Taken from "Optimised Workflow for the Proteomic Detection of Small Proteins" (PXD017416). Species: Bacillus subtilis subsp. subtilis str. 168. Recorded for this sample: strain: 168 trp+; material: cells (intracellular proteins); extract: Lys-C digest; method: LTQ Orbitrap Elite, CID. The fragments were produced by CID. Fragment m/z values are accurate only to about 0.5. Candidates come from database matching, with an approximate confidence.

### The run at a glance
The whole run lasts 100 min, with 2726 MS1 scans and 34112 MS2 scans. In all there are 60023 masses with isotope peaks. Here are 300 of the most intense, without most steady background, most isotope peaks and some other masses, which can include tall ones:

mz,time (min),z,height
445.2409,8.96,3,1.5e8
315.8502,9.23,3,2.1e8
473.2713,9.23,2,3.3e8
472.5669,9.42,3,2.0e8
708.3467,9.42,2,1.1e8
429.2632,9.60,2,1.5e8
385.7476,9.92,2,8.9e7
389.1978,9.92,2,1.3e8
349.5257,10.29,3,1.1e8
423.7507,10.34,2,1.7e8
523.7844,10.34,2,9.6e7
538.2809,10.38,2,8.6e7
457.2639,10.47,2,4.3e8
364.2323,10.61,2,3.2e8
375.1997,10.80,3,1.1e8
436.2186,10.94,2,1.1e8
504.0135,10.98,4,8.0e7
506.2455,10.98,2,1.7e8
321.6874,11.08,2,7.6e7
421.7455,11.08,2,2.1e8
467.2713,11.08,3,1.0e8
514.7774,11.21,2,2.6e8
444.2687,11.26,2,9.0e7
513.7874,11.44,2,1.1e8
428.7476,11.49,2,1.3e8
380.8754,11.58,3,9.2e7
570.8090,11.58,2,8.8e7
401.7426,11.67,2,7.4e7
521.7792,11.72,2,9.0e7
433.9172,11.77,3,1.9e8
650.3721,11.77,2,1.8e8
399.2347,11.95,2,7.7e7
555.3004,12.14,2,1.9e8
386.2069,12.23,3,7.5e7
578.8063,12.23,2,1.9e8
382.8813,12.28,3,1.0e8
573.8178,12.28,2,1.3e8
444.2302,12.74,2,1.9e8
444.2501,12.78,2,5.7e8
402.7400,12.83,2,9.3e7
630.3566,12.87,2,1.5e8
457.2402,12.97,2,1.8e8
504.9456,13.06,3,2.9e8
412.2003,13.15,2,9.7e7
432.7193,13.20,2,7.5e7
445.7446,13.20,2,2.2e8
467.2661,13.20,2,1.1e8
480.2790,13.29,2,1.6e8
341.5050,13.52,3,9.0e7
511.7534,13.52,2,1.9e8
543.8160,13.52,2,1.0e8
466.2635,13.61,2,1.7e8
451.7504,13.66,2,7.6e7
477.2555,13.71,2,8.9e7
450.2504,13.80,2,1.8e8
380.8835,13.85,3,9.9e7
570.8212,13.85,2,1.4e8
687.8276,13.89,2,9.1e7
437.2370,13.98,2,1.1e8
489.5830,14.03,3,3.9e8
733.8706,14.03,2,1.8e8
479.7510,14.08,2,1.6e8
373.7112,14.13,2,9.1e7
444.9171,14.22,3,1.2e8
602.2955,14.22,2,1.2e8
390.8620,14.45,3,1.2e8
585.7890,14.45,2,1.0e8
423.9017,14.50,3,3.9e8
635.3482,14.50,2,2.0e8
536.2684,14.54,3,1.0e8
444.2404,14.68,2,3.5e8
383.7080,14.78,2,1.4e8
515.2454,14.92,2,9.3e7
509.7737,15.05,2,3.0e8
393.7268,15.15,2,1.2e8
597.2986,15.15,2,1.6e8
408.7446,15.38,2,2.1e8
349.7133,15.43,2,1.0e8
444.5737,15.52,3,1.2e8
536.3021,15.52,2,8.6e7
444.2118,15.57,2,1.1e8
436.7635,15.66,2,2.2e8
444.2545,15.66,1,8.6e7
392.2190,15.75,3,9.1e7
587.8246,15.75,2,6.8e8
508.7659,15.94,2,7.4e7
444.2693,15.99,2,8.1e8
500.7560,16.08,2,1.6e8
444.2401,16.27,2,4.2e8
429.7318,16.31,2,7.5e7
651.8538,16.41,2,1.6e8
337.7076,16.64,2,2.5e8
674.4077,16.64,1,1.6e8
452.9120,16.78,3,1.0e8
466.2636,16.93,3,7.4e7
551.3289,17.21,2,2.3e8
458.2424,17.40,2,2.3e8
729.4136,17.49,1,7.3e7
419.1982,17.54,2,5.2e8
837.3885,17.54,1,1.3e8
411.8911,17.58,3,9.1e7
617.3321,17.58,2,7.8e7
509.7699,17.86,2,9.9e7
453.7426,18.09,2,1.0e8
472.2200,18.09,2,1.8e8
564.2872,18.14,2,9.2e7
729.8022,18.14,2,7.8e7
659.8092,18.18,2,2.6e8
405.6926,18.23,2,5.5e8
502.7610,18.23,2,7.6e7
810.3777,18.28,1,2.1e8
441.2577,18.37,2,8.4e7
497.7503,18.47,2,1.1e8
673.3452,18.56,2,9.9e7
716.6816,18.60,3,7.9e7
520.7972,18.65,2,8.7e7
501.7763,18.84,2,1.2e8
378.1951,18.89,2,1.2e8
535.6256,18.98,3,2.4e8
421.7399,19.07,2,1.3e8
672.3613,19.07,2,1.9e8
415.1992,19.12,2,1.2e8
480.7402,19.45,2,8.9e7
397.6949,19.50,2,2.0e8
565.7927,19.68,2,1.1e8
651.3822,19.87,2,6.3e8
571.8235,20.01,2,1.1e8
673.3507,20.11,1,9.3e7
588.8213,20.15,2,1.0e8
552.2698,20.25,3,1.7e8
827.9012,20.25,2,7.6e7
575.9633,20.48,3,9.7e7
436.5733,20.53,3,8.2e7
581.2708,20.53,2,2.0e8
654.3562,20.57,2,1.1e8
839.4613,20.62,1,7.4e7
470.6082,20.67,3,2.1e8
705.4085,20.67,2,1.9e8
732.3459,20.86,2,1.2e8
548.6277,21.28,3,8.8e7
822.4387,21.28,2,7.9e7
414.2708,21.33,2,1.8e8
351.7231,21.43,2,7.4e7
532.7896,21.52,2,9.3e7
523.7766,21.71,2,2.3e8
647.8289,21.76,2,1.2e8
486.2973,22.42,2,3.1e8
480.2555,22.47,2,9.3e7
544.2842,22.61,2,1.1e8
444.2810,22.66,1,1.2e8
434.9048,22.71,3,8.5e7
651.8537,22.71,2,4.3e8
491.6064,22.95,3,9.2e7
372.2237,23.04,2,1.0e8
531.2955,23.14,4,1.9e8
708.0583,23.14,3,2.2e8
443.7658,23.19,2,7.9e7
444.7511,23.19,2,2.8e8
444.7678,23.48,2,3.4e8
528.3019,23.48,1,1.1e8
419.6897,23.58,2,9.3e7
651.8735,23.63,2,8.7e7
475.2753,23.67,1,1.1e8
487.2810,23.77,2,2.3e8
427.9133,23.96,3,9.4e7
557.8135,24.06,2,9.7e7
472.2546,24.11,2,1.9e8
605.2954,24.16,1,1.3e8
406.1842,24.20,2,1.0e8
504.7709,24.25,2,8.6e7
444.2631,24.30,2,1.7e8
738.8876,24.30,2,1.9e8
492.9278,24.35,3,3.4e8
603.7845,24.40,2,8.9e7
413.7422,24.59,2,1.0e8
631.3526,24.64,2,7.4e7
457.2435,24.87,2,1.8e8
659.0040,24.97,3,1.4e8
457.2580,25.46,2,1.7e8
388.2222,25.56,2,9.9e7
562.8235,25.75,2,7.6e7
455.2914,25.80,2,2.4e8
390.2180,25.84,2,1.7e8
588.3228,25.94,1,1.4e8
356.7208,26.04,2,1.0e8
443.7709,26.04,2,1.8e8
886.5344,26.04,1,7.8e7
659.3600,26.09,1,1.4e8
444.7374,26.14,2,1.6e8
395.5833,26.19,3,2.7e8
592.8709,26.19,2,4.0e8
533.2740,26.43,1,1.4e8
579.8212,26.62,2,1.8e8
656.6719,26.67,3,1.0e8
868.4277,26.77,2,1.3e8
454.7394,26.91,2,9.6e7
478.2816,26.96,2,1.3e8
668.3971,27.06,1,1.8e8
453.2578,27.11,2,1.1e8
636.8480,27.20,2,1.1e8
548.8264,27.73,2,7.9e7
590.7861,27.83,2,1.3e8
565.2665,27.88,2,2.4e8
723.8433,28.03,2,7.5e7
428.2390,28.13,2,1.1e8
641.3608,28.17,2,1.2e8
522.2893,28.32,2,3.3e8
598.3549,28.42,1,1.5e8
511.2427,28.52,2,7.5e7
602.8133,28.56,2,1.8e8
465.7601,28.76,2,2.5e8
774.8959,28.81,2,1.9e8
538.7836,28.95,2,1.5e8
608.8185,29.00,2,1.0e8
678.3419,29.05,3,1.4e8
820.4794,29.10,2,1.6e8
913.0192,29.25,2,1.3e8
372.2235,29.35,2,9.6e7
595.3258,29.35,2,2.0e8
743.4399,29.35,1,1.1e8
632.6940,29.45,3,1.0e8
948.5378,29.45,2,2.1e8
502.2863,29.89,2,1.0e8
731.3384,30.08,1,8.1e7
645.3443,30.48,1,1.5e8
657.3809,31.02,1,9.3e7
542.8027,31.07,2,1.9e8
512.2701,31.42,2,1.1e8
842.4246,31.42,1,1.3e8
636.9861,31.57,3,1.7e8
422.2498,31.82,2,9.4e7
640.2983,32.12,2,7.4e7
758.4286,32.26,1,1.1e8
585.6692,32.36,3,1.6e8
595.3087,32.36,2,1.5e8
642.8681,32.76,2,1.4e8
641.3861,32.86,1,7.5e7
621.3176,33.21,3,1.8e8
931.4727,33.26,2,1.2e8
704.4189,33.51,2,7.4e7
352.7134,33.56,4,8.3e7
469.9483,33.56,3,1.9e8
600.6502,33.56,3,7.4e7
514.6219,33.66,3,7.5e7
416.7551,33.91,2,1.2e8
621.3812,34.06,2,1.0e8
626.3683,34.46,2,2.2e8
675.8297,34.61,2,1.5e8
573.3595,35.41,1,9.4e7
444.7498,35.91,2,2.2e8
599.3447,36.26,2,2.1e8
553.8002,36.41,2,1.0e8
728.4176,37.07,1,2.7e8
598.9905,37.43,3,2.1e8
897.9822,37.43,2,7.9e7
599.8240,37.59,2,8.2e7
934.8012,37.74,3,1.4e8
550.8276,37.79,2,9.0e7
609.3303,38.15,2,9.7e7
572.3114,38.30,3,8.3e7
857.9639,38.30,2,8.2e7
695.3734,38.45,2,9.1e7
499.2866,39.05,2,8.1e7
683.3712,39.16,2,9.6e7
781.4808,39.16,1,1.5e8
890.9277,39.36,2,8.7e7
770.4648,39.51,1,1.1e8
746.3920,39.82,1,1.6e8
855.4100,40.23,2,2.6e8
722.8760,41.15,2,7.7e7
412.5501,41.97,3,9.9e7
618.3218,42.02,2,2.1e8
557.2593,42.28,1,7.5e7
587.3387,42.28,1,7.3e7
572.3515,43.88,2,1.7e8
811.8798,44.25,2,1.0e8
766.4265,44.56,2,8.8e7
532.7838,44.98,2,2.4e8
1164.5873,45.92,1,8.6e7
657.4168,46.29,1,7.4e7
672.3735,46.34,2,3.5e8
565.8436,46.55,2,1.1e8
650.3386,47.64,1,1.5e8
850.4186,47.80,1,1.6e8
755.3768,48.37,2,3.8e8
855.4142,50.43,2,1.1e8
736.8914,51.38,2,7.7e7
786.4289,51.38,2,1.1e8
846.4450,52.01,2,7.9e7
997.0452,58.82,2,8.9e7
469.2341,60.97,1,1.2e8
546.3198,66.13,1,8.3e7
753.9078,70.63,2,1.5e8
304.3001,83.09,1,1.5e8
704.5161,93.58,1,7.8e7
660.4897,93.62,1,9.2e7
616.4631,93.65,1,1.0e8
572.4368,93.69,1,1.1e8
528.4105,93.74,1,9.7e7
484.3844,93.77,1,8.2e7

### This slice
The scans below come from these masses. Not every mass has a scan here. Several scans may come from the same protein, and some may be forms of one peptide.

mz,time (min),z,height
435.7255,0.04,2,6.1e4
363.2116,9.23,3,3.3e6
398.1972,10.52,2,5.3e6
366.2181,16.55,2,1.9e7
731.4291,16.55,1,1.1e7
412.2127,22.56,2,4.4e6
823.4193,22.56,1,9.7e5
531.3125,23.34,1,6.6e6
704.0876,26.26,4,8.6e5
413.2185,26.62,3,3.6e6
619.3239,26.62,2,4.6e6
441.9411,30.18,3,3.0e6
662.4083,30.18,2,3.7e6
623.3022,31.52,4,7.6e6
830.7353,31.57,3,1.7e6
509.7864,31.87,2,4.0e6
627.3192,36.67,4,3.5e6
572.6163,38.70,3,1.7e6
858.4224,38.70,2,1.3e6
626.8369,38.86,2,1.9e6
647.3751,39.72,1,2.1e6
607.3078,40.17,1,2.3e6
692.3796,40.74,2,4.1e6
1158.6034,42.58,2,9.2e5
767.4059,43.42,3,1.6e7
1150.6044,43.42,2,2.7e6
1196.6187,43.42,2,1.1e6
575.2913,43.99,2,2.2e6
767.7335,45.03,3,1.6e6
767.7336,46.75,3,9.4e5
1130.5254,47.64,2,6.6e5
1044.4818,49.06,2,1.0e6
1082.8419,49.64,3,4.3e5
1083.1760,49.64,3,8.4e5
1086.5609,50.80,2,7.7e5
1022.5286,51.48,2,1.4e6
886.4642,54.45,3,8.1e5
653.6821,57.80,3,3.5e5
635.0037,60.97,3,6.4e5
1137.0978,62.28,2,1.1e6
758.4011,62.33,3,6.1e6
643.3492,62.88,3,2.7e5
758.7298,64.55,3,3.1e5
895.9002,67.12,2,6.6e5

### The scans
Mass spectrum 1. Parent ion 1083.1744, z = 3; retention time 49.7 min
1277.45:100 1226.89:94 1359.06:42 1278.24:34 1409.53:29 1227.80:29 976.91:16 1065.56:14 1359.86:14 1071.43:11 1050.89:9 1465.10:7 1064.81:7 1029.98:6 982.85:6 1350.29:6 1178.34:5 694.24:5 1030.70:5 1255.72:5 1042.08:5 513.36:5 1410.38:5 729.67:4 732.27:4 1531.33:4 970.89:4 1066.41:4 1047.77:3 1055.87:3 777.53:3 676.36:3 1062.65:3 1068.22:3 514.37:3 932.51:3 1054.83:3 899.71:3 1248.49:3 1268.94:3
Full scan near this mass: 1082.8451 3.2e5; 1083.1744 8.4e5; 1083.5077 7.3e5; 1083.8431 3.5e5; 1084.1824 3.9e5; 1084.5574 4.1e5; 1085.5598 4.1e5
Interpreted peaks: y4 at 513.36, b5-H2O at 676.36, b5 at 694.24, y16++ at 932.51, y25-H2O+++ at 976.91, y21++ at 1226.89, y22++ at 1277.45, y23-H2O++ at 1350.29, y23++ or b23-H2O++ at 1359.06, y24++ at 1409.53, y26++ at 1531.33
Potential peptides:
1) WDQTYTPDDYVYEISQDNSLSN(deam)VPLRK: 0.30
2) WDQTYTPDDYVYEISQDN(deam)SLSNVPLRK: 0.30
3) WDQTYTPDDYVYEISQ(deam)DNSLSNVPLRK: 0.25
From: D-alanyl-D-alanine carboxypeptidase DacA (dacA, P08750)

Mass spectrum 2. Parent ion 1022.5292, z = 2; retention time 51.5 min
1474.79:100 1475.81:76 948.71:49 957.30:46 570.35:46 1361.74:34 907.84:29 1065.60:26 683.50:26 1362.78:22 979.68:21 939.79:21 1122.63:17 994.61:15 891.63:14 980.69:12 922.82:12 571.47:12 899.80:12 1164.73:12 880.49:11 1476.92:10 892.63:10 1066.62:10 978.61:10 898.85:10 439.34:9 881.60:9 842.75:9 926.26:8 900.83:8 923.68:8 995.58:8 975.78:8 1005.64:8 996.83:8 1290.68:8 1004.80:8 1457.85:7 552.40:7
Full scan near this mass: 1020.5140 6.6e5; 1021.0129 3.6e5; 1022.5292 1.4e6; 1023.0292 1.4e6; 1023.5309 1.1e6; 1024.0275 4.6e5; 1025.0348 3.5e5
Interpreted peaks: y5-H2O at 552.40, y5 at 570.35, y5 isotope at 571.47, y6 at 683.50, b7 at 880.49, y9 at 922.82, y9 isotope at 923.68, y18++ or b18++ at 957.30, y10 at 979.68, y10 isotope at 980.69, b8 at 994.61, b8 isotope at 995.58, b9 at 1065.60, b9 isotope at 1066.62, b10 at 1122.63, y12 at 1164.73, b12 at 1290.68, b13 at 1361.74, b13 isotope at 1362.78, b14-NH3 at 1457.85, b14 at 1474.79, b14 isotope at 1475.81
Potential peptides:
1) MERTTNFNAGPAALPLEVL: 0.99
From: Phosphoserine aminotransferase (serC, P80862)

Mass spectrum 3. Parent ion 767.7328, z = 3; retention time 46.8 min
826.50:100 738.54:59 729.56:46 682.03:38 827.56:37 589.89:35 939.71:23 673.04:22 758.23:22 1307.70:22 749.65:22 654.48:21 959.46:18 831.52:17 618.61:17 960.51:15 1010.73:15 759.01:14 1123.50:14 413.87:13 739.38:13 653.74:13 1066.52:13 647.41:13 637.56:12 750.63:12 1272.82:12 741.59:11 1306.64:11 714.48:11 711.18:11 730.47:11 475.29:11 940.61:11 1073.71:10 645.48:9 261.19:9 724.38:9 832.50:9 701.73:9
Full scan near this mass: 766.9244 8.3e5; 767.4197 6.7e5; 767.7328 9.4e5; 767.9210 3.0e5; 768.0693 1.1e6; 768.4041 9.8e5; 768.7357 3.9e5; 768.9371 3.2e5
Interpreted peaks: b2 at 261.19, y7++ at 413.87, y11++ at 589.89, y12++ at 618.61, b12-H2O++ at 637.56, b13-H2O++ at 673.04, b13++ at 682.03, y20+++ at 724.38, y6 at 729.56, y6 isotope at 730.47, b14++ at 738.54, y7 at 826.50, y7 isotope at 827.56, y8 at 939.71, y8 isotope at 940.61, y9 at 1010.73, b9 at 1066.52, b10 at 1123.50
Potential peptides:
1) MERTTNFN(deam)AGPAALPLEVLQK: 0.35
2) MERTTN(deam)FNAGPAALPLEVLQK: 0.30
3) MER(cit)TTNFNAGPAALPLEVLQK: 0.20
From: Phosphoserine aminotransferase (serC, P80862)

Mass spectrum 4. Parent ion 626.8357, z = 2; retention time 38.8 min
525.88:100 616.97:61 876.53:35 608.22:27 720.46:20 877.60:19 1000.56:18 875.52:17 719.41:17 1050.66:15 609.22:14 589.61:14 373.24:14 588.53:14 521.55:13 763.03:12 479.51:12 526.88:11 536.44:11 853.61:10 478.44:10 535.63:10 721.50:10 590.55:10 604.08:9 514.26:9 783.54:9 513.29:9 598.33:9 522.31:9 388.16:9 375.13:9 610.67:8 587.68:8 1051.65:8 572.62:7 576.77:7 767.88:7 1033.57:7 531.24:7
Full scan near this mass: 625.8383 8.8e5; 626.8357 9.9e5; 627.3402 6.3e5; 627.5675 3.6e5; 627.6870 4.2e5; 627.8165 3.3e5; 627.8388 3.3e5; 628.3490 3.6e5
Interpreted peaks: y8++ at 513.29, b9++ at 536.44, b5 at 598.33, y6 at 783.54, b7 at 853.61, b8 at 1000.56
Potential peptides:
1) LNEIQRVFAY: 0.80
From: UTP--glucose-1-phosphate uridylyltransferase (gtaB, Q05852), if the peptide is right

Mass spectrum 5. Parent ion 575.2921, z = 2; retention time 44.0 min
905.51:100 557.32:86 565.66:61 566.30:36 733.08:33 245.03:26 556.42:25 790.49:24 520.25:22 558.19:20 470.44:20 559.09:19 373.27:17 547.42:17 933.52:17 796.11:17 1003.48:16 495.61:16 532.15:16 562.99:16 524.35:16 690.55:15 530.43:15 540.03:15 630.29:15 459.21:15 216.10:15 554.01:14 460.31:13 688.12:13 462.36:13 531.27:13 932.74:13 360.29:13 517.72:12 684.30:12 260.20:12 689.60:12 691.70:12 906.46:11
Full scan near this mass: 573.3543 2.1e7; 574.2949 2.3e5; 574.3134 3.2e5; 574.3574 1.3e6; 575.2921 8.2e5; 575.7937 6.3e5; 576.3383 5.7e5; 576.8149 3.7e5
Interpreted peaks: b2 at 245.03, y2 at 260.20, y3 at 373.27, y9++ at 517.72, y4 at 520.25, precursor-H2O++ at 566.30, b6 at 630.29, y7 at 790.49, y8 at 905.51, y8 isotope at 906.46, b9 at 1003.48
Potential peptides:
1) DEDGNVFLLK: 0.99
From: Uncharacterized protein YetH (yetH, O31535)

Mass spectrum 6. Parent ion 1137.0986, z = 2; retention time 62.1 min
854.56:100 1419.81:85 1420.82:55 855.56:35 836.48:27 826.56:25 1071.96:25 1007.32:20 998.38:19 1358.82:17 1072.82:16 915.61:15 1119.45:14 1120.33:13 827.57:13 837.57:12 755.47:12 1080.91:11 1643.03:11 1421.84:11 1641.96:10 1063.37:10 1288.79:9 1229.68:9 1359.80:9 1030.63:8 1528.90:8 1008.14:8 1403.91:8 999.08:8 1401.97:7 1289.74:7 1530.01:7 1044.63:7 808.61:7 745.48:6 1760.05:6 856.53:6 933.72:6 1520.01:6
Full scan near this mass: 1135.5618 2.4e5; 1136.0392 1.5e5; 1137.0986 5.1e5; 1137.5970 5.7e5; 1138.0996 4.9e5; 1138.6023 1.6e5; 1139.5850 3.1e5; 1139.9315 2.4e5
Interpreted peaks: y6 at 745.48, b6 at 755.47, a7 at 826.56, b7-H2O at 836.48, b7 at 854.56, b7 isotope at 855.56, y8 at 915.61, b17++ or y17-H2O++ at 1007.32, y9 at 1044.63, b10 at 1229.68, b11 at 1358.82, b11 isotope at 1359.80, y12-H2O at 1401.97, y12 at 1419.81, y12 isotope at 1420.82, b13 at 1528.90, b13 isotope at 1530.01, b14 at 1641.96, b14 isotope at 1643.03, y15 at 1760.05
Potential peptides:
1) ELRDQLVPFMEGLLNKEEI: 0.99
From: UTP--glucose-1-phosphate uridylyltransferase (gtaB, Q05852)

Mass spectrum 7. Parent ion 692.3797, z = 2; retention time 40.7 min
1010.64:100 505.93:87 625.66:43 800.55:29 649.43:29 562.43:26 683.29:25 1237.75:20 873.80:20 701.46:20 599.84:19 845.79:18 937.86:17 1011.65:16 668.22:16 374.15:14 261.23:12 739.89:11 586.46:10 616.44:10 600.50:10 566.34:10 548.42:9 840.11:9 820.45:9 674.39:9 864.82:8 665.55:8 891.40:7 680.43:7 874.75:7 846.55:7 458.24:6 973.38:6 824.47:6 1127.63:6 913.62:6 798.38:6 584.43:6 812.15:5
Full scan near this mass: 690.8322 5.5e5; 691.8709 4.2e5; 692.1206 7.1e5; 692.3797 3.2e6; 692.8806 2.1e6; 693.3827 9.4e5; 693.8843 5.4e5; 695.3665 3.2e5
Interpreted peaks: b2 at 261.23, b3 at 374.15, y4 at 458.24, y9++ at 505.93, y10++ at 562.43, b5-H2O at 566.34, b5 at 584.43, y5 at 586.46, b6-H2O at 665.55, y6 at 701.46, b7 at 798.38, y7 at 800.55, y8 at 913.62, y9 at 1010.64, y9 isotope at 1011.65, b11 at 1237.75
Potential peptides:
1) EMLPIVDKPTIQ: 0.99
From: UTP--glucose-1-phosphate uridylyltransferase (gtaB, Q05852)

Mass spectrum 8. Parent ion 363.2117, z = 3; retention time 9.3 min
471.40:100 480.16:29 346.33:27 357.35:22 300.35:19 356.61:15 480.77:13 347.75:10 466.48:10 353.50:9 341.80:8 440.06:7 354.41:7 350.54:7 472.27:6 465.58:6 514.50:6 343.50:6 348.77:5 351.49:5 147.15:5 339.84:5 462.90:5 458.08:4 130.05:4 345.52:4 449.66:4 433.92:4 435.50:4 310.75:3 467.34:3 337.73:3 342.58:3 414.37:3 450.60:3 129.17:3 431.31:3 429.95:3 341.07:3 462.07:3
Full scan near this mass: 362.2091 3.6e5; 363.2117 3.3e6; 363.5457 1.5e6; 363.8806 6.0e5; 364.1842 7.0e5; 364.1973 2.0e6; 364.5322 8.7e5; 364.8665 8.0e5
Interpreted peaks: y1 at 147.15, y8++ at 466.48, b8++ at 471.40
Potential peptides:
1) RAETVRIDK: 0.95
From: Glycine betaine transport ATP-binding protein OpuAA (opuAA, P46920)

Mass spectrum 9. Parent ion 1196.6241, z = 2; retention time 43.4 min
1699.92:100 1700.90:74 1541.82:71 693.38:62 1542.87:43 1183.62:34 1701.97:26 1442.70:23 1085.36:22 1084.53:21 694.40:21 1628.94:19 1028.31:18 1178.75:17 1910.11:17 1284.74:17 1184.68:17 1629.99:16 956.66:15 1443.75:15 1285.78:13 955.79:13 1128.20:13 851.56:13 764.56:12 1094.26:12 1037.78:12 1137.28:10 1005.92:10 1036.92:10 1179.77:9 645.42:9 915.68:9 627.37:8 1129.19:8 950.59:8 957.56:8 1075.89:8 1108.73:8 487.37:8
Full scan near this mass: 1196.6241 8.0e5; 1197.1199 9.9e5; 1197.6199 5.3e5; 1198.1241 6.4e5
Interpreted peaks: y6 at 693.38, y6 isotope at 694.40, y7 at 764.56, y8 at 851.56, y9 at 950.59, b10 at 1084.53, y11 at 1108.73, b22++ at 1137.28, b11 at 1183.62, b11 isotope at 1184.68, b12 at 1284.74, b12 isotope at 1285.78, b14 at 1442.70, b14 isotope at 1443.75, b15 at 1541.82, b15 isotope at 1542.87, b16 at 1628.94, b16 isotope at 1629.99, b17 at 1699.92, b17 isotope at 1700.90, y18 or b19 at 1910.11
Potential peptides:
1) LAQIGNRSDEVTGTVSAPIYLST: 0.99
From: Cystathionine gamma-synthase/O-acetylhomoserine (thiol)-lyase (metI, O31631)

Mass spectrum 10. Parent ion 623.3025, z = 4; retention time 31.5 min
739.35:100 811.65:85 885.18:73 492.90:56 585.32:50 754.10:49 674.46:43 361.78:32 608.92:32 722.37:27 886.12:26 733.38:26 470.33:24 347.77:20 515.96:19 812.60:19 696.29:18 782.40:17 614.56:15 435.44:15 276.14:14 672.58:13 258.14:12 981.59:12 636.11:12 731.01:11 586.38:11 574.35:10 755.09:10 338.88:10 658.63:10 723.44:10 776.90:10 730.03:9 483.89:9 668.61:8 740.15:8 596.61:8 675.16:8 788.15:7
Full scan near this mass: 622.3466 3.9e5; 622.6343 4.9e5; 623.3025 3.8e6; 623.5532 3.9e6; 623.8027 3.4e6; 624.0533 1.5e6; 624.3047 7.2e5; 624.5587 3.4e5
Interpreted peaks: y2-H2O at 258.14, y2 at 276.14, b6++ at 361.78, b7++ at 435.44, b4 at 470.33, b8++ at 492.90, y8++ at 515.96, b9++ at 574.35, b5 at 585.32, b5 isotope at 586.38, b10-H2O++ at 608.92, y15+++ at 636.11, b16+++ at 658.63, y11++ at 672.58, y16+++ at 674.46, b17+++ at 696.29, b6 at 722.37, b6 isotope at 723.44, b12++ at 731.01, b18+++ at 739.35, y12++ at 754.10, b19+++ at 782.40, y13++ at 811.65, y14++ at 885.18
Potential peptides:
1) RAIEDHFDYSPELERNLEEK: 0.99
From: UTP--glucose-1-phosphate uridylyltransferase (gtaB, Q05852)

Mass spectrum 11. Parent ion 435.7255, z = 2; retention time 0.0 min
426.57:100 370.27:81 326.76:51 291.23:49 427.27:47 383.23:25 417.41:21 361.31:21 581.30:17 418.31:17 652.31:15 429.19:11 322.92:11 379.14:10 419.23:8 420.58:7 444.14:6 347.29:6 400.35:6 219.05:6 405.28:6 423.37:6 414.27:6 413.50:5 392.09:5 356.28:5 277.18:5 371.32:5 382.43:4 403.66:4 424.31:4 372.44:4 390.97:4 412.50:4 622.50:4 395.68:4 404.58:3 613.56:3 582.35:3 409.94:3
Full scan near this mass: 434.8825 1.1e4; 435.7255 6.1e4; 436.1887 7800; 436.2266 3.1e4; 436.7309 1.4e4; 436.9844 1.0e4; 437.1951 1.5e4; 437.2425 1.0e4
Interpreted peaks: y2 at 219.05, b5++ at 291.23, b6++ at 326.76, b7++ at 370.27, precursor-H2O++ at 426.57, y4 at 427.27, b4 at 444.14, b5 at 581.30, b5 isotope at 582.35, b6 at 652.31
Potential peptides:
1) RASEHASL: 0.90
From: Putative HMP/thiamine permease protein YkoE (ykoE, O34738)

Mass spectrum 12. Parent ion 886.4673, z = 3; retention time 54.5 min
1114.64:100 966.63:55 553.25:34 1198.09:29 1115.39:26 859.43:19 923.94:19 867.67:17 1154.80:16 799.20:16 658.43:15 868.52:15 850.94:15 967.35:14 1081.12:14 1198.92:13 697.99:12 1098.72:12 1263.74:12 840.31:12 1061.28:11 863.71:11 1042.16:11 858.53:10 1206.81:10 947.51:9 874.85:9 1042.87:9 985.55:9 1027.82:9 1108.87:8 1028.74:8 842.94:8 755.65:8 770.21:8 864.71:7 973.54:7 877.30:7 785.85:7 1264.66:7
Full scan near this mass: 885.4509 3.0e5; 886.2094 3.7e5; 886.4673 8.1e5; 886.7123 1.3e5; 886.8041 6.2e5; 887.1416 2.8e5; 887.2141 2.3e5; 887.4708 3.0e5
Interpreted peaks: y13++ at 697.99, y14++ at 755.65, y21+++ at 770.21, b14++ at 785.85, b15++ at 842.94, y17++ at 947.51, y9 at 973.54, b18++ at 985.55, b19++ at 1042.16, b20++ at 1098.72, y21++ at 1154.80, b22++ at 1206.81, b11 at 1263.74
Potential peptides:
1) YVSPFLGRLDDIGHNGLDLISEVK: 0.90
From: Transaldolase (tal, P19669)

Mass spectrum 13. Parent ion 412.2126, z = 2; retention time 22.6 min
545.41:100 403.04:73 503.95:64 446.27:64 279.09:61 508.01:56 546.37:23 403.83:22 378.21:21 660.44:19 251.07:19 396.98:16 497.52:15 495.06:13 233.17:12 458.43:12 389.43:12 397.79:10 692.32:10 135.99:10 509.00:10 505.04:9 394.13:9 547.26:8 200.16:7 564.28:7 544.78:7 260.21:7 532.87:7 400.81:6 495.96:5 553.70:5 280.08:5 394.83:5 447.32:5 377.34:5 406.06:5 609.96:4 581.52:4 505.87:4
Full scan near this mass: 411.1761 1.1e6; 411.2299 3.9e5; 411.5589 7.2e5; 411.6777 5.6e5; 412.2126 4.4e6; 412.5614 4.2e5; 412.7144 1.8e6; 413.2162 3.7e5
Interpreted peaks: a2 at 251.07, y2 at 260.21, b2 at 279.09, b3 at 378.21, precursor-H2O++ at 403.04, y4 at 446.27, y4 isotope at 447.32, y5 at 545.41, y5 isotope at 546.37, b5 at 564.28, y6 at 660.44, b6 at 692.32
Potential peptides:
1) YDVGEKL: 0.99
From: UTP--glucose-1-phosphate uridylyltransferase (gtaB, Q05852)

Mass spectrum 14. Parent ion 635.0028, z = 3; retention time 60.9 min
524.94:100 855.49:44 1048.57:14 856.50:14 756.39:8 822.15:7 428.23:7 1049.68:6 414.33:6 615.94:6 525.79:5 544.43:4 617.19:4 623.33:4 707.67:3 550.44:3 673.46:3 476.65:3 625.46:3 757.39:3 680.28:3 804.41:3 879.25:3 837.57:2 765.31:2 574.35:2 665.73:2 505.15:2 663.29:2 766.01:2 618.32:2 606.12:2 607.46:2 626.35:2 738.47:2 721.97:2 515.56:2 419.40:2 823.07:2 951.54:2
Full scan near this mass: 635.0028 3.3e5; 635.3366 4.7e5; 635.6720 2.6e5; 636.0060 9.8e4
Interpreted peaks: b7++ at 428.23, y9++ at 524.94, y5 at 544.43, b9++ at 550.44, y10++ at 574.35, b10++ at 615.94, y6 at 673.46, b11++ at 680.28, b6 at 756.39, b6 isotope at 757.39, y7 at 804.41, b7 at 855.49, b7 isotope at 856.50, y8 at 951.54, y9 at 1048.57, y9 isotope at 1049.68
Potential peptides:
1) ELRDQ(deam)LVPFMEGLLNK: 0.75
2) ELR(cit)DQLVPFMEGLLNK: 0.15
From: UTP--glucose-1-phosphate uridylyltransferase (gtaB, Q05852)

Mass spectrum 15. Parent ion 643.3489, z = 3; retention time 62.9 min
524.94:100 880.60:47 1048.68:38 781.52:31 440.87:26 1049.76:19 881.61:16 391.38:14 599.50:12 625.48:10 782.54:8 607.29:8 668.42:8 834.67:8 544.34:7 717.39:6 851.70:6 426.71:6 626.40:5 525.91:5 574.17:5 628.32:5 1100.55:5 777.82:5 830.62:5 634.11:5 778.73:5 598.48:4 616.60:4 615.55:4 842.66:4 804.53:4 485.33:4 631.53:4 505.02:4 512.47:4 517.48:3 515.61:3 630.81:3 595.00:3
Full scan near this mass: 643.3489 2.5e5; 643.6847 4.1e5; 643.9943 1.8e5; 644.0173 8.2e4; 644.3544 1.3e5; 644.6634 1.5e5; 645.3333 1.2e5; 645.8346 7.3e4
Interpreted peaks: b6++ at 391.38, b7++ at 440.87, y9++ at 524.94, y5 at 544.34, b10++ at 628.32, b5 at 668.42, b6 at 781.52, b6 isotope at 782.54, y7 at 804.53, y14++ at 830.62, b14++ at 834.67, b7 at 880.60, b7 isotope at 881.61, y9 at 1048.68, y9 isotope at 1049.76
Potential peptides:
1) (+26)-ELRDQLVPFMEGLLNK: 0.80
From: UTP--glucose-1-phosphate uridylyltransferase (gtaB, Q05852), if the peptide is right

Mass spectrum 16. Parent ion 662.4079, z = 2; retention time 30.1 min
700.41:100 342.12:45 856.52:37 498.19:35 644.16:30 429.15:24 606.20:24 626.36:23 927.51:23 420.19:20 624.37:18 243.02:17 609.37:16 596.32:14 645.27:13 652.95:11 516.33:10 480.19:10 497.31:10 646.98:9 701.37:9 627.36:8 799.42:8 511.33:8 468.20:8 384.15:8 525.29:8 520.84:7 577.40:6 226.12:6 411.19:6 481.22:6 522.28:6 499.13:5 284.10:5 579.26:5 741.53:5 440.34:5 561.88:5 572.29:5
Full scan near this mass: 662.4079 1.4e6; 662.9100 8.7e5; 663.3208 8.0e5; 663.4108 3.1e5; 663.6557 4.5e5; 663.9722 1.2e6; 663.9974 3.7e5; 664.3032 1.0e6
Interpreted peaks: b3 at 284.10, y3-H2O at 342.12, y4-H2O or y9++ at 429.15, a5 at 440.34, b5 at 468.20, a6 at 497.31, y11++ at 520.84, b6 at 525.29, y12++ at 577.40, b7 at 624.37, y7 at 700.41, y7 isotope at 701.37, y8 at 799.42, y9 at 856.52, y10 at 927.51
Potential peptides:
1) GILLAGVPGVSRGK: 0.90
From: Alanine dehydrogenase (ald, Q08352)

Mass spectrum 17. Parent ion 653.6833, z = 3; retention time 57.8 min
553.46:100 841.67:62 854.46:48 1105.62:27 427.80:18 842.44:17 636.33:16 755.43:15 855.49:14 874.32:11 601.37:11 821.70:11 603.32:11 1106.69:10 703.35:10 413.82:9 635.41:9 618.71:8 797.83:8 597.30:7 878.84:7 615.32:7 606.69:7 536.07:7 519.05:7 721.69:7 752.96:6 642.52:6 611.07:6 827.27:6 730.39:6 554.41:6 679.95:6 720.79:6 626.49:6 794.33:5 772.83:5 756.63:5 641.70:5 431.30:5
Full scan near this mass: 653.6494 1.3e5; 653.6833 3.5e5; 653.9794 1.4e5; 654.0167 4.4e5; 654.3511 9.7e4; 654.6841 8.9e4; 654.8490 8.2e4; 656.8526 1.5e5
Interpreted peaks: -
Potential peptides: unassigned

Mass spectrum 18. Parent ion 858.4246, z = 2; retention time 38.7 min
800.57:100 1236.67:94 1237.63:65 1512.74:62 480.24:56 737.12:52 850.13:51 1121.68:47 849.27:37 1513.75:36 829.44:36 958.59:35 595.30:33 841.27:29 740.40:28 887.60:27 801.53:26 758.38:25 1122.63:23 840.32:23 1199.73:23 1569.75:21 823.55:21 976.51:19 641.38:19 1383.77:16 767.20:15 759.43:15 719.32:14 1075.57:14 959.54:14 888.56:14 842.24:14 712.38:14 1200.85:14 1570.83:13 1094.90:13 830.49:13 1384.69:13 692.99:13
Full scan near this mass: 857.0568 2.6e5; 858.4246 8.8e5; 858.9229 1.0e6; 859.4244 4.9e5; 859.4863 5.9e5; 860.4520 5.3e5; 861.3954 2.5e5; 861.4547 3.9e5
Interpreted peaks: y4 at 480.24, y5 at 595.30, b5 at 641.38, a6 at 712.38, y12++ at 737.12, b6 at 740.40, y6 at 758.38, y6 isotope at 759.43, y7 at 829.44, y7 isotope at 830.49, precursor-H2O++ at 849.27, b7 at 887.60, b7 isotope at 888.56, b8 at 958.59, b8 isotope at 959.54, y8 at 976.51, y9 at 1075.57, b9 at 1121.68, b9 isotope at 1122.63, b10 at 1236.67, b10 isotope at 1237.63, b11 at 1383.77, b11 isotope at 1384.69, b12 at 1512.74, b12 isotope at 1513.75, b13 at 1569.75, b13 isotope at 1570.83
Potential peptides:
1) NEIQRVFAYDFEGK: 0.99
From: UTP--glucose-1-phosphate uridylyltransferase (gtaB, Q05852)

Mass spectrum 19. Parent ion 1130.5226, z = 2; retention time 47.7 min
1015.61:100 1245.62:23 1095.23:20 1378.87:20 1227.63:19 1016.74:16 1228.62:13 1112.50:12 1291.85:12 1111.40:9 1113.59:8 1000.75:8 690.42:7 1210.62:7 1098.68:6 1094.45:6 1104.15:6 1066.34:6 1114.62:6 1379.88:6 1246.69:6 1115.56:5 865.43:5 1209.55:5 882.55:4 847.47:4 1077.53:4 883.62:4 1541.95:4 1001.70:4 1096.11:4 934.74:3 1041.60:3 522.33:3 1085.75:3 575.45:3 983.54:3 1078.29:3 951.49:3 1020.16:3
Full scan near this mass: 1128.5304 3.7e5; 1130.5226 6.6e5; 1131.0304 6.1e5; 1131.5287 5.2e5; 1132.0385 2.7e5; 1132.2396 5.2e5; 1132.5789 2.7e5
Interpreted peaks: y5 at 575.45, y6 at 690.42, b8-NH3 at 865.43, b8 at 882.55, b9-H2O at 951.49, y9 at 1015.61, y9 isotope at 1016.74, y19++ at 1095.23, b11-H2O at 1227.63, b11 at 1245.62, b11 isotope at 1246.69, y11 at 1291.85, y12 at 1378.87, y12 isotope at 1379.88, y13 at 1541.95
Potential peptides:
1) ATSETDNYSYIPEVDLTDVK: 0.90
From: Phosphoserine aminotransferase (serC, P80862)

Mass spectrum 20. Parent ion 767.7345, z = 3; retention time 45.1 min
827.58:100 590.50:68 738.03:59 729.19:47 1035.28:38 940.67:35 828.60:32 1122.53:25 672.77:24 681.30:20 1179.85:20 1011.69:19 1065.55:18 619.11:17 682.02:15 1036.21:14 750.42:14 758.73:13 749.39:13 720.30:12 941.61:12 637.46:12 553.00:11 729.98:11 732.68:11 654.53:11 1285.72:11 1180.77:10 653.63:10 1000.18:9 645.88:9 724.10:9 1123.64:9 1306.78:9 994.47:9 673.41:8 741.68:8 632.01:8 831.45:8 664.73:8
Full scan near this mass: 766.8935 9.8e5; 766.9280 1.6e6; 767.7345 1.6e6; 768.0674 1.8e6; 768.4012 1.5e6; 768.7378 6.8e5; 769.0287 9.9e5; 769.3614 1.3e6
Relative to scan 2, the neutral mass is about 257.14 Da heavier. Shared peaks include scan 2's b8, b9 and b10. Moved by the same mass: that scan's y5 to 827.58 (y7 here), y6 to 940.67 (y8 here), y9 to 1179.85 (y11 here).
Interpreted peaks: b10-H2O++ at 553.00, y11++ at 590.50, y12++ at 619.11, b12++ at 645.88, y13++ at 654.53, b13++ or y19+++ at 681.30, b14-H2O++ at 729.19, b14++ at 738.03, y7 at 827.58, y7 isotope at 828.60, y8 at 940.67, y8 isotope at 941.61, b8 at 994.47, y9 at 1011.69, b9 at 1065.55, b10 at 1122.53, b10 isotope at 1123.64, y11 at 1179.85, y11 isotope at 1180.77
Potential peptides:
1) MERTTNFNAGPAALPLEVLQ(deam)K: 0.80
From: Phosphoserine aminotransferase (serC, P80862), if the peptide is right

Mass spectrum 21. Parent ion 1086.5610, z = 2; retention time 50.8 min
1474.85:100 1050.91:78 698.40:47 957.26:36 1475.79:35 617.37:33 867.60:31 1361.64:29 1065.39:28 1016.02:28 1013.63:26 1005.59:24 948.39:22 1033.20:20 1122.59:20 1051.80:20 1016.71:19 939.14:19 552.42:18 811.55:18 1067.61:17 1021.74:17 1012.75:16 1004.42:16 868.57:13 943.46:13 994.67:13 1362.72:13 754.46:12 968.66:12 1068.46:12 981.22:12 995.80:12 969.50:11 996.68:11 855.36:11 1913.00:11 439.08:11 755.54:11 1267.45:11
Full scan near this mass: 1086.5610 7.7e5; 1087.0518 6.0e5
Relative to scan 2, the neutral mass is about 128.06 Da heavier. The peaks in common include that scan's b8, b9, b10, b13 and b14. Moved by the same mass: scan 2's y5 to 698.40 (y6 here), y6 to 811.55 (y7 here), y9 to 1050.91 (y10 here).
Interpreted peaks: y6 at 698.40, y7 at 811.55, b8 at 994.67, b19++ at 1013.63, y10 at 1050.91, y10 isotope at 1051.80, b9 at 1065.39, b10 at 1122.59, b13 at 1361.64, b13 isotope at 1362.72, b14 at 1474.85, b14 isotope at 1475.79, b18 at 1913.00
Potential peptides:
1) MERTTNFNAGPAALPLEVLQ: 0.90
From: Phosphoserine aminotransferase (serC, P80862)

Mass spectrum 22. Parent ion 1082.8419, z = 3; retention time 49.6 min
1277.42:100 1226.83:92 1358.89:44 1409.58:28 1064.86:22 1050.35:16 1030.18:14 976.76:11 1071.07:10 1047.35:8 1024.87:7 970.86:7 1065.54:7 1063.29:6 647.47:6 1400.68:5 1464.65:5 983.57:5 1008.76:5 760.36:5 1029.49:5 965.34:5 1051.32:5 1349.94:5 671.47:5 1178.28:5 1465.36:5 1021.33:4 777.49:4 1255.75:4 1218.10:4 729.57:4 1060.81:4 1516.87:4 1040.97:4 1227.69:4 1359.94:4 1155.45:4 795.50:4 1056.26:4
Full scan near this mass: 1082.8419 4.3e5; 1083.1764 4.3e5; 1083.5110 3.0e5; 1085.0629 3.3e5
Interpreted peaks: y13++ at 729.57, y18++ at 1063.29, y20++ at 1178.28, y21++ at 1226.83, y22++ at 1277.42, y23++ at 1358.89, y24++ at 1409.58
Potential peptides:
1) WDQTYTPDDYVYEISQDNSLSNVPLRK: 0.90
From: D-alanyl-D-alanine carboxypeptidase DacA (dacA, P08750)

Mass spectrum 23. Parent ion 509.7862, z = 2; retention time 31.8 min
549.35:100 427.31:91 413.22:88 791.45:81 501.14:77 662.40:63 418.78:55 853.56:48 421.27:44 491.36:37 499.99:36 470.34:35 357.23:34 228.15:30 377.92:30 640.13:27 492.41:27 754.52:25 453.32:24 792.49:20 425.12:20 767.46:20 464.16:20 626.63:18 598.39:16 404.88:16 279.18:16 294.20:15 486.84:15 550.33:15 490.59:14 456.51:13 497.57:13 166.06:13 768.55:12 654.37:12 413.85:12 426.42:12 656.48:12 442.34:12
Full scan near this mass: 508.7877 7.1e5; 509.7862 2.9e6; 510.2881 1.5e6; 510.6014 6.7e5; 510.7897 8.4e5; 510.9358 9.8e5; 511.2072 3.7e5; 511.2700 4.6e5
Interpreted peaks: y1 at 166.06, b2 at 228.15, b3 at 357.23, b6++ at 377.92, y3 at 421.27, b7++ at 427.31, a4 at 442.34, b4-NH3 or y7++ at 453.32, b4 at 470.34, precursor-H2O++ at 501.14, y4 at 549.35, y4 isotope at 550.33, b5 at 598.39, y5 at 662.40, b6 at 754.52, y6 at 791.45, y6 isotope at 792.49, b7 at 853.56
Potential peptides:
1) LNEIQRVF: 0.99
From: UTP--glucose-1-phosphate uridylyltransferase (gtaB, Q05852)

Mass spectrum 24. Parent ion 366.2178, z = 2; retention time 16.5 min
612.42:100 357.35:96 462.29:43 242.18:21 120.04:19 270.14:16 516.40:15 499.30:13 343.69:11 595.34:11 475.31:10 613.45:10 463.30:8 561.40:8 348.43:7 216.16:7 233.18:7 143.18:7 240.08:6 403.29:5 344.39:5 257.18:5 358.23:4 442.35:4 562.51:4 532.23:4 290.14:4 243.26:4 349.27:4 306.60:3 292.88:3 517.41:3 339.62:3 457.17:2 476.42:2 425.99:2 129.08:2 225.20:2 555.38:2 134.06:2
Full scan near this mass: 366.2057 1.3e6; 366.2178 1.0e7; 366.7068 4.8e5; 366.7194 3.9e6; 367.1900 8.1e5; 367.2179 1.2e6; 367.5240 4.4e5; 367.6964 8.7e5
Interpreted peaks: y1 at 120.04, y2-NH3 at 216.16, y2 at 233.18, y3 at 290.14, precursor-H2O++ at 357.35, y4 at 403.29, b4 at 442.35, b5 at 499.30, y5 at 532.23, b6-NH3 at 595.34, b6 at 612.42, b6 isotope at 613.45
Potential peptides:
1) AKELGLT: 0.99
From: D-alanyl-D-alanine carboxypeptidase DacA (dacA, P08750)

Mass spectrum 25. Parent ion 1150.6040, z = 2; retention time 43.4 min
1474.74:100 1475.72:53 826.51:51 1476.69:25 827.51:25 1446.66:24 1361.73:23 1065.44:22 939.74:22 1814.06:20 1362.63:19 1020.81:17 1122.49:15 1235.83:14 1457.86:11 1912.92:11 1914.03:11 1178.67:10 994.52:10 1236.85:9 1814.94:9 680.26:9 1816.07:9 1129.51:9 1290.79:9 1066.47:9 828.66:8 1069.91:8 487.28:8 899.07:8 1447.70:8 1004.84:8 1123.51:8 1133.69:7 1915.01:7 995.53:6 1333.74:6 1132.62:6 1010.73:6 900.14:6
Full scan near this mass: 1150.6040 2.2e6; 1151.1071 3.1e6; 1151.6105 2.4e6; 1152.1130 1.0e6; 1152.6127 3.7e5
Compared with scan 21, this peptide measures about 128.09 Da heavier. Recurring here: that scan's b8, b9, b10, b13, b14 and b18. Moved by the same mass: scan 21's y6 to 826.51 (y7 here), y7 to 939.74 (y8 here), y10 to 1178.67 (y11 here).
Interpreted peaks: y4 at 487.28, y7 at 826.51, y7 isotope at 827.51, y8 at 939.74, b8 at 994.52, b8 isotope at 995.53, y9 at 1010.73, y19++ at 1020.81, b9 at 1065.44, b9 isotope at 1066.47, b10 at 1122.49, b10 isotope at 1123.51, y11 at 1178.67, y12 at 1235.83, y12 isotope at 1236.85, b12 at 1290.79, a13 at 1333.74, b13 at 1361.73, b13 isotope at 1362.63, b14-NH3 at 1457.86, b14 at 1474.74, b14 isotope at 1475.72, b17 at 1814.06, b17 isotope at 1814.94, b18 at 1912.92, b18 isotope at 1914.03
Potential peptides:
1) MERTTNFNAGPAALPLEVLQK: 0.90
From: Phosphoserine aminotransferase (serC, P80862)

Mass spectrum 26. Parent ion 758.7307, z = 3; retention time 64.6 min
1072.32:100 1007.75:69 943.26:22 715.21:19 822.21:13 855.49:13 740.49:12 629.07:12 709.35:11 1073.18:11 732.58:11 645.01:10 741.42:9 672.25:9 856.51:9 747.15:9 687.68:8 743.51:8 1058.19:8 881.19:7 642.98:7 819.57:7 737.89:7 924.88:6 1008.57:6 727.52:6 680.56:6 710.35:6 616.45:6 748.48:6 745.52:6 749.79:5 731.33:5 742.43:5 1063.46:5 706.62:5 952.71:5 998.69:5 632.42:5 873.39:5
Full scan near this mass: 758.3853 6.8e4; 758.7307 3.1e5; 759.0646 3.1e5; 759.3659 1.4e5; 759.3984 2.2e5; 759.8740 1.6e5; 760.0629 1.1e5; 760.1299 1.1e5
Interpreted peaks: b16+++ at 629.07, y5 at 632.42, b11++ at 680.56, b18+++ at 715.21, y6 at 745.52, b14++ at 822.21, b7 at 855.49, b7 isotope at 856.51, y15++ at 881.19, b16++ at 943.26, b8 at 952.71, b17++ at 1007.75, b18++ at 1072.32
Potential peptides:
1) ELRDQ(deam)LVPFMEGLLNKEEI: 0.90
From: UTP--glucose-1-phosphate uridylyltransferase (gtaB, Q05852)

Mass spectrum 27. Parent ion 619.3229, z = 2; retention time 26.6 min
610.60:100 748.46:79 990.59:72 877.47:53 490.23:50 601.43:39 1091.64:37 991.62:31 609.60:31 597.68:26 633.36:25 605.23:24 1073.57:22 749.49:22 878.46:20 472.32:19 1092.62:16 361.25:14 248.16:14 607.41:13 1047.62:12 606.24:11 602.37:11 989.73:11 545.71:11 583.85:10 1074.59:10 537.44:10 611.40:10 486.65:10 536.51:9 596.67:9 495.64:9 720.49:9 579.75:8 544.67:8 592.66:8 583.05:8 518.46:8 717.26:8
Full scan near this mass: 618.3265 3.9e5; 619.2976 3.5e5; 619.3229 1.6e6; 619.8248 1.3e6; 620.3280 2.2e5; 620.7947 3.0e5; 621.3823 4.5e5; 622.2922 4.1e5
Interpreted peaks: y2 at 248.16, y3 at 361.25, y4-H2O at 472.32, y4 at 490.23, b4 at 518.46, y5 at 605.23, y5 isotope at 606.24, precursor-H2O++ at 610.60, b5 at 633.36, y6 at 720.49, b6 at 748.46, b6 isotope at 749.49, b7 at 877.47, b7 isotope at 878.46, y8 at 989.73, b8 at 990.59, b8 isotope at 991.62, b9-H2O or y9-NH3 at 1073.57, b9 at 1091.64, b9 isotope at 1092.62
Potential peptides:
1) FTLRDDELTK: 0.99
From: Phosphoserine aminotransferase (serC, P80862)

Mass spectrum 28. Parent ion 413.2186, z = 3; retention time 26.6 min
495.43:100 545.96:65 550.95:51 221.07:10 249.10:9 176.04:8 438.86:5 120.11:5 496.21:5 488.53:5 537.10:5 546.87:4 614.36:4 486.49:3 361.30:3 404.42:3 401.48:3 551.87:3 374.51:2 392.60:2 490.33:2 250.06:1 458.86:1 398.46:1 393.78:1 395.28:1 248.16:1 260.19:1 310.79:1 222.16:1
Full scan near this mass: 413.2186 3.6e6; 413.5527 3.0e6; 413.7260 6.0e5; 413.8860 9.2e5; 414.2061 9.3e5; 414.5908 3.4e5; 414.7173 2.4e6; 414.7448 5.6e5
Interpreted peaks: a2 at 221.07, b2 at 249.10, y3 at 361.30, y7++ at 438.86, y8++ at 495.43, y9++ at 545.96
Potential peptides:
1) FTLRDDELTK: 0.99
From: Phosphoserine aminotransferase (serC, P80862)

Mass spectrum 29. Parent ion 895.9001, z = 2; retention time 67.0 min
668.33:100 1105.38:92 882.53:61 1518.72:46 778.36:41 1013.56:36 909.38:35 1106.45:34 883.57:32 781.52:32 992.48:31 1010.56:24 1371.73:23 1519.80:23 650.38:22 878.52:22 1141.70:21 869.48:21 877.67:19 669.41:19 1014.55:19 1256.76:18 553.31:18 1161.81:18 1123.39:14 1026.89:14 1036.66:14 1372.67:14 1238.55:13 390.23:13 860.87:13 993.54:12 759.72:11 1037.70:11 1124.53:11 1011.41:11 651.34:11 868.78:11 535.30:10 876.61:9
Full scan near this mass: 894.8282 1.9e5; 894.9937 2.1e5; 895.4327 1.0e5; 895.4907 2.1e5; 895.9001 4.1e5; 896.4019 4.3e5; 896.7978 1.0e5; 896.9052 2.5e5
Interpreted peaks: y3 at 390.23, b4 at 535.30, y4 at 553.31, b5 at 650.38, b5 isotope at 651.34, y5 at 668.33, y5 isotope at 669.41, b6 at 778.36, y6 at 781.52, y7 at 882.53, y7 isotope at 883.57, b7 at 909.38, b8-H2O at 992.48, b8 at 1010.56, b8 isotope at 1011.41, y8 at 1013.56, y8 isotope at 1014.55, y9 at 1141.70, b10 at 1238.55, y10 at 1256.76, y11 at 1371.73, y11 isotope at 1372.67, y12 at 1518.72, y12 isotope at 1519.80
Potential peptides:
1) (+26)-VFFDDQMTIDYNEK: 0.85
From: Uncharacterized protein YqkB (yqkB, P54565)

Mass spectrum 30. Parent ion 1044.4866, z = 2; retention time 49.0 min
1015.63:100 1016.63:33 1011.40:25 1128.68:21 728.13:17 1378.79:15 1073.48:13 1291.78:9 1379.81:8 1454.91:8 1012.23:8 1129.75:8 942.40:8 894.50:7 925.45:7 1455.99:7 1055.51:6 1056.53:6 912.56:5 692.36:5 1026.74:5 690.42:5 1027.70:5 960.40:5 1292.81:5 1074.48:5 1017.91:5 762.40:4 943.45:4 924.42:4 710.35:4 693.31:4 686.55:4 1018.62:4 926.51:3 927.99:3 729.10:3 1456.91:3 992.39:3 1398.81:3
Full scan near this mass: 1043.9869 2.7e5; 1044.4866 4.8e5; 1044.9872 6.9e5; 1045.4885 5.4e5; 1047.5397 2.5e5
Relative to scan 19, the neutral mass is about 172.07 Da lighter. Recurring here: that scan's y6, y9, y11 and y12. Moved by the same mass: that scan's b8 to 710.35 (b6 here), b11 to 1073.48 (b9 here).
Interpreted peaks: y6 at 690.42, b6-H2O at 692.36, b6 at 710.35, b8-H2O at 942.40, b8 at 960.40, y9 at 1015.63, y9 isotope at 1016.63, b9-H2O at 1055.51, b9 at 1073.48, b9 isotope at 1074.48, y10 at 1128.68, y10 isotope at 1129.75, y11 at 1291.78, y11 isotope at 1292.81, y12 at 1378.79, y12 isotope at 1379.81, b12 at 1398.81
Potential peptides:
1) SETDNYSYIPEVDLTDVK: 0.90
From: Phosphoserine aminotransferase (serC, P80862)

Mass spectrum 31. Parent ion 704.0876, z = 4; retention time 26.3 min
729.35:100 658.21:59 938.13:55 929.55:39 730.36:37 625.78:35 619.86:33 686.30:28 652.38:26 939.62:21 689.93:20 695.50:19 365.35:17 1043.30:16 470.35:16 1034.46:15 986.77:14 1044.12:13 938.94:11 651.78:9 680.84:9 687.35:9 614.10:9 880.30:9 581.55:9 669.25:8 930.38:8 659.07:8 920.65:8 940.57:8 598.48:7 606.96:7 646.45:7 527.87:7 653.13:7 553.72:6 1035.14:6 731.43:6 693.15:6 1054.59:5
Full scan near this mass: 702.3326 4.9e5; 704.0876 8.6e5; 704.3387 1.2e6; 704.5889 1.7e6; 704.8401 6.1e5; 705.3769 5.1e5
Interpreted peaks: y6++ at 365.35, y8++ at 470.35, y9++ at 527.87, b14+++ at 553.72, b16+++ at 625.78, b17+++ at 658.21, y6 at 729.35, y6 isotope at 730.36, b15++ at 880.30, b16++ at 938.13, y8 at 939.62, y8 isotope at 940.57, b17++ at 986.77, b18++ at 1043.30, y9 at 1054.59
Potential peptides:
1) QQNKPNENPEHNDLTDPIPNEELK: 0.90
From: Uncharacterized protein YczO (yczO, C0H3V3)

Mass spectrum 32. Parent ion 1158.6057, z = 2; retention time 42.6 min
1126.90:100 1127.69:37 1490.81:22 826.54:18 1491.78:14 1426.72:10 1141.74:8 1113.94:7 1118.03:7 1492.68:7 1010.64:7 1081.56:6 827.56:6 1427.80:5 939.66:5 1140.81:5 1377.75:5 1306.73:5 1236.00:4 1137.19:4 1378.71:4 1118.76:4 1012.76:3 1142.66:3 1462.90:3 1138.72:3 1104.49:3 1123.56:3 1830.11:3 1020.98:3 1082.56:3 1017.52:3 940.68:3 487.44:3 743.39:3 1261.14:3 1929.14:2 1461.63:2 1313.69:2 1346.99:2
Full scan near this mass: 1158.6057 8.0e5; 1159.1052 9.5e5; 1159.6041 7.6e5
Compared with scan 25, the neutral mass is about 16.00 Da heavier. Recurring here: scan 25's y4, y7, y8, y12 and y19++. Shifted by that mass: that scan's b9 to 1081.56, b10 to 1138.72, b13 to 1377.75, b14 to 1490.81, b17 to 1830.11.
Interpreted peaks: y4 at 487.44, y7 at 826.54, y7 isotope at 827.56, y8 at 939.66, y8 isotope at 940.68, y19++ at 1020.98, b9 at 1081.56, b9 isotope at 1082.56, b10 at 1138.72, y12 at 1236.00, b13 at 1377.75, b13 isotope at 1378.71, a14 at 1462.90, b14 at 1490.81, b14 isotope at 1491.78, b17 at 1830.11, b18 at 1929.14
Potential peptides:
1) M(ox)ERTTNFNAGPAALPLEVLQK: 0.99
From: Phosphoserine aminotransferase (serC, P80862)

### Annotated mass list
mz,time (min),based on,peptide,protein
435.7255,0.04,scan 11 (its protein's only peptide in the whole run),RASEHASL,ykoE (rests on one peptide)
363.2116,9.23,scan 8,RAETVRIDK,opuAA
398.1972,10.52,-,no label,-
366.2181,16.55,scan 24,AKELGLT,dacA
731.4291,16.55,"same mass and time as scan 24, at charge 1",AKELGLT,dacA
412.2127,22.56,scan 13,YDVGEKL,gtaB
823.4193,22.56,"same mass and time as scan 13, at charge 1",YDVGEKL,gtaB
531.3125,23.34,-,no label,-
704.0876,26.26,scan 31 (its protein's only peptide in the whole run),QQNKPNENPEHNDLTDPIPNEELK,yczO (rests on one peptide)
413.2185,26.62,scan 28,FTLRDDELTK,serC
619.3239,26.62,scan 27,FTLRDDELTK,serC
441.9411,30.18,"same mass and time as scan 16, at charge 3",GILLAGVPGVSRGK,ald
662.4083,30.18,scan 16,GILLAGVPGVSRGK,ald
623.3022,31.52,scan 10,RAIEDHFDYSPELERNLEEK,gtaB
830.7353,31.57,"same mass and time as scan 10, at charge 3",RAIEDHFDYSPELERNLEEK,gtaB
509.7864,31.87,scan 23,LNEIQRVF,gtaB
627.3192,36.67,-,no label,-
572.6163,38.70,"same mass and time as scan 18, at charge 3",NEIQRVFAYDFEGK,gtaB
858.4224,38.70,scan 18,NEIQRVFAYDFEGK,gtaB
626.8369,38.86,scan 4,LNEIQRVFAY (uncertain),"gtaB, if the peptide is right"
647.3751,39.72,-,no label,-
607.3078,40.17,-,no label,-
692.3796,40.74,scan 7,EMLPIVDKPTIQ,gtaB
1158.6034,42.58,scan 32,M(ox)ERTTNFNAGPAALPLEVLQK,serC
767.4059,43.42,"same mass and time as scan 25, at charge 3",MERTTNFNAGPAALPLEVLQK,serC
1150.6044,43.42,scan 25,MERTTNFNAGPAALPLEVLQK,serC
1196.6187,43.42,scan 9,LAQIGNRSDEVTGTVSAPIYLST,metI
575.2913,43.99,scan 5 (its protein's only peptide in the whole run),DEDGNVFLLK,yetH (rests on one peptide)
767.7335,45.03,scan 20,MERTTNFNAGPAALPLEVLQ(deam)K (uncertain),"serC, if the peptide is right"
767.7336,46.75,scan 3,MERTTNFN(deam)AGPAALPLEVLQK (site uncertain),serC
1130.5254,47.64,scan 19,ATSETDNYSYIPEVDLTDVK,serC
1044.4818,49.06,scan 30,SETDNYSYIPEVDLTDVK,serC
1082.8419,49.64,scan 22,WDQTYTPDDYVYEISQDNSLSNVPLRK,dacA
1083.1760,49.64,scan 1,WDQTYTPDDYVYEISQDNSLSN(deam)VPLRK (site uncertain),dacA
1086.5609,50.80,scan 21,MERTTNFNAGPAALPLEVLQ,serC
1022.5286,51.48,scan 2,MERTTNFNAGPAALPLEVL,serC
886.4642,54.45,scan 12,YVSPFLGRLDDIGHNGLDLISEVK,tal
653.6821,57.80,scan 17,no label,-
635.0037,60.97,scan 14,ELRDQ(deam)LVPFMEGLLNK (site uncertain),gtaB
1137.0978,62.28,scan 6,ELRDQLVPFMEGLLNKEEI,gtaB
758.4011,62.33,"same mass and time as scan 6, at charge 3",ELRDQLVPFMEGLLNKEEI,gtaB
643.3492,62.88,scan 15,(+26)-ELRDQLVPFMEGLLNK (uncertain),"gtaB, if the peptide is right"
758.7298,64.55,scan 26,ELRDQ(deam)LVPFMEGLLNKEEI,gtaB
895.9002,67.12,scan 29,(+26)-VFFDDQMTIDYNEK,yqkB

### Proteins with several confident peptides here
- Scans 1, 22 and 24: 2 peptides of D-alanyl-D-alanine carboxypeptidase DacA (dacA, P08750). These scans cover residues 88-114 and 158-164 of its 443 residues.
- Scans 2, 3, 19, 21, 25, 27, 28, 30 and 32: 6 peptides of Phosphoserine aminotransferase (serC, P80862). These scans cover residues 1-21, 120-139 and 299-308 of its 359 residues. Scan 20 may belong here too.
- Scans 6, 7, 10, 13, 14, 18, 23 and 26: 7 peptides of UTP--glucose-1-phosphate uridylyltransferase (gtaB, Q05852). These scans cover residues 28-39, 62-81, 237-251, 253-259 and 274-292 of its 292 residues. Scans 4 and 15 may belong here too.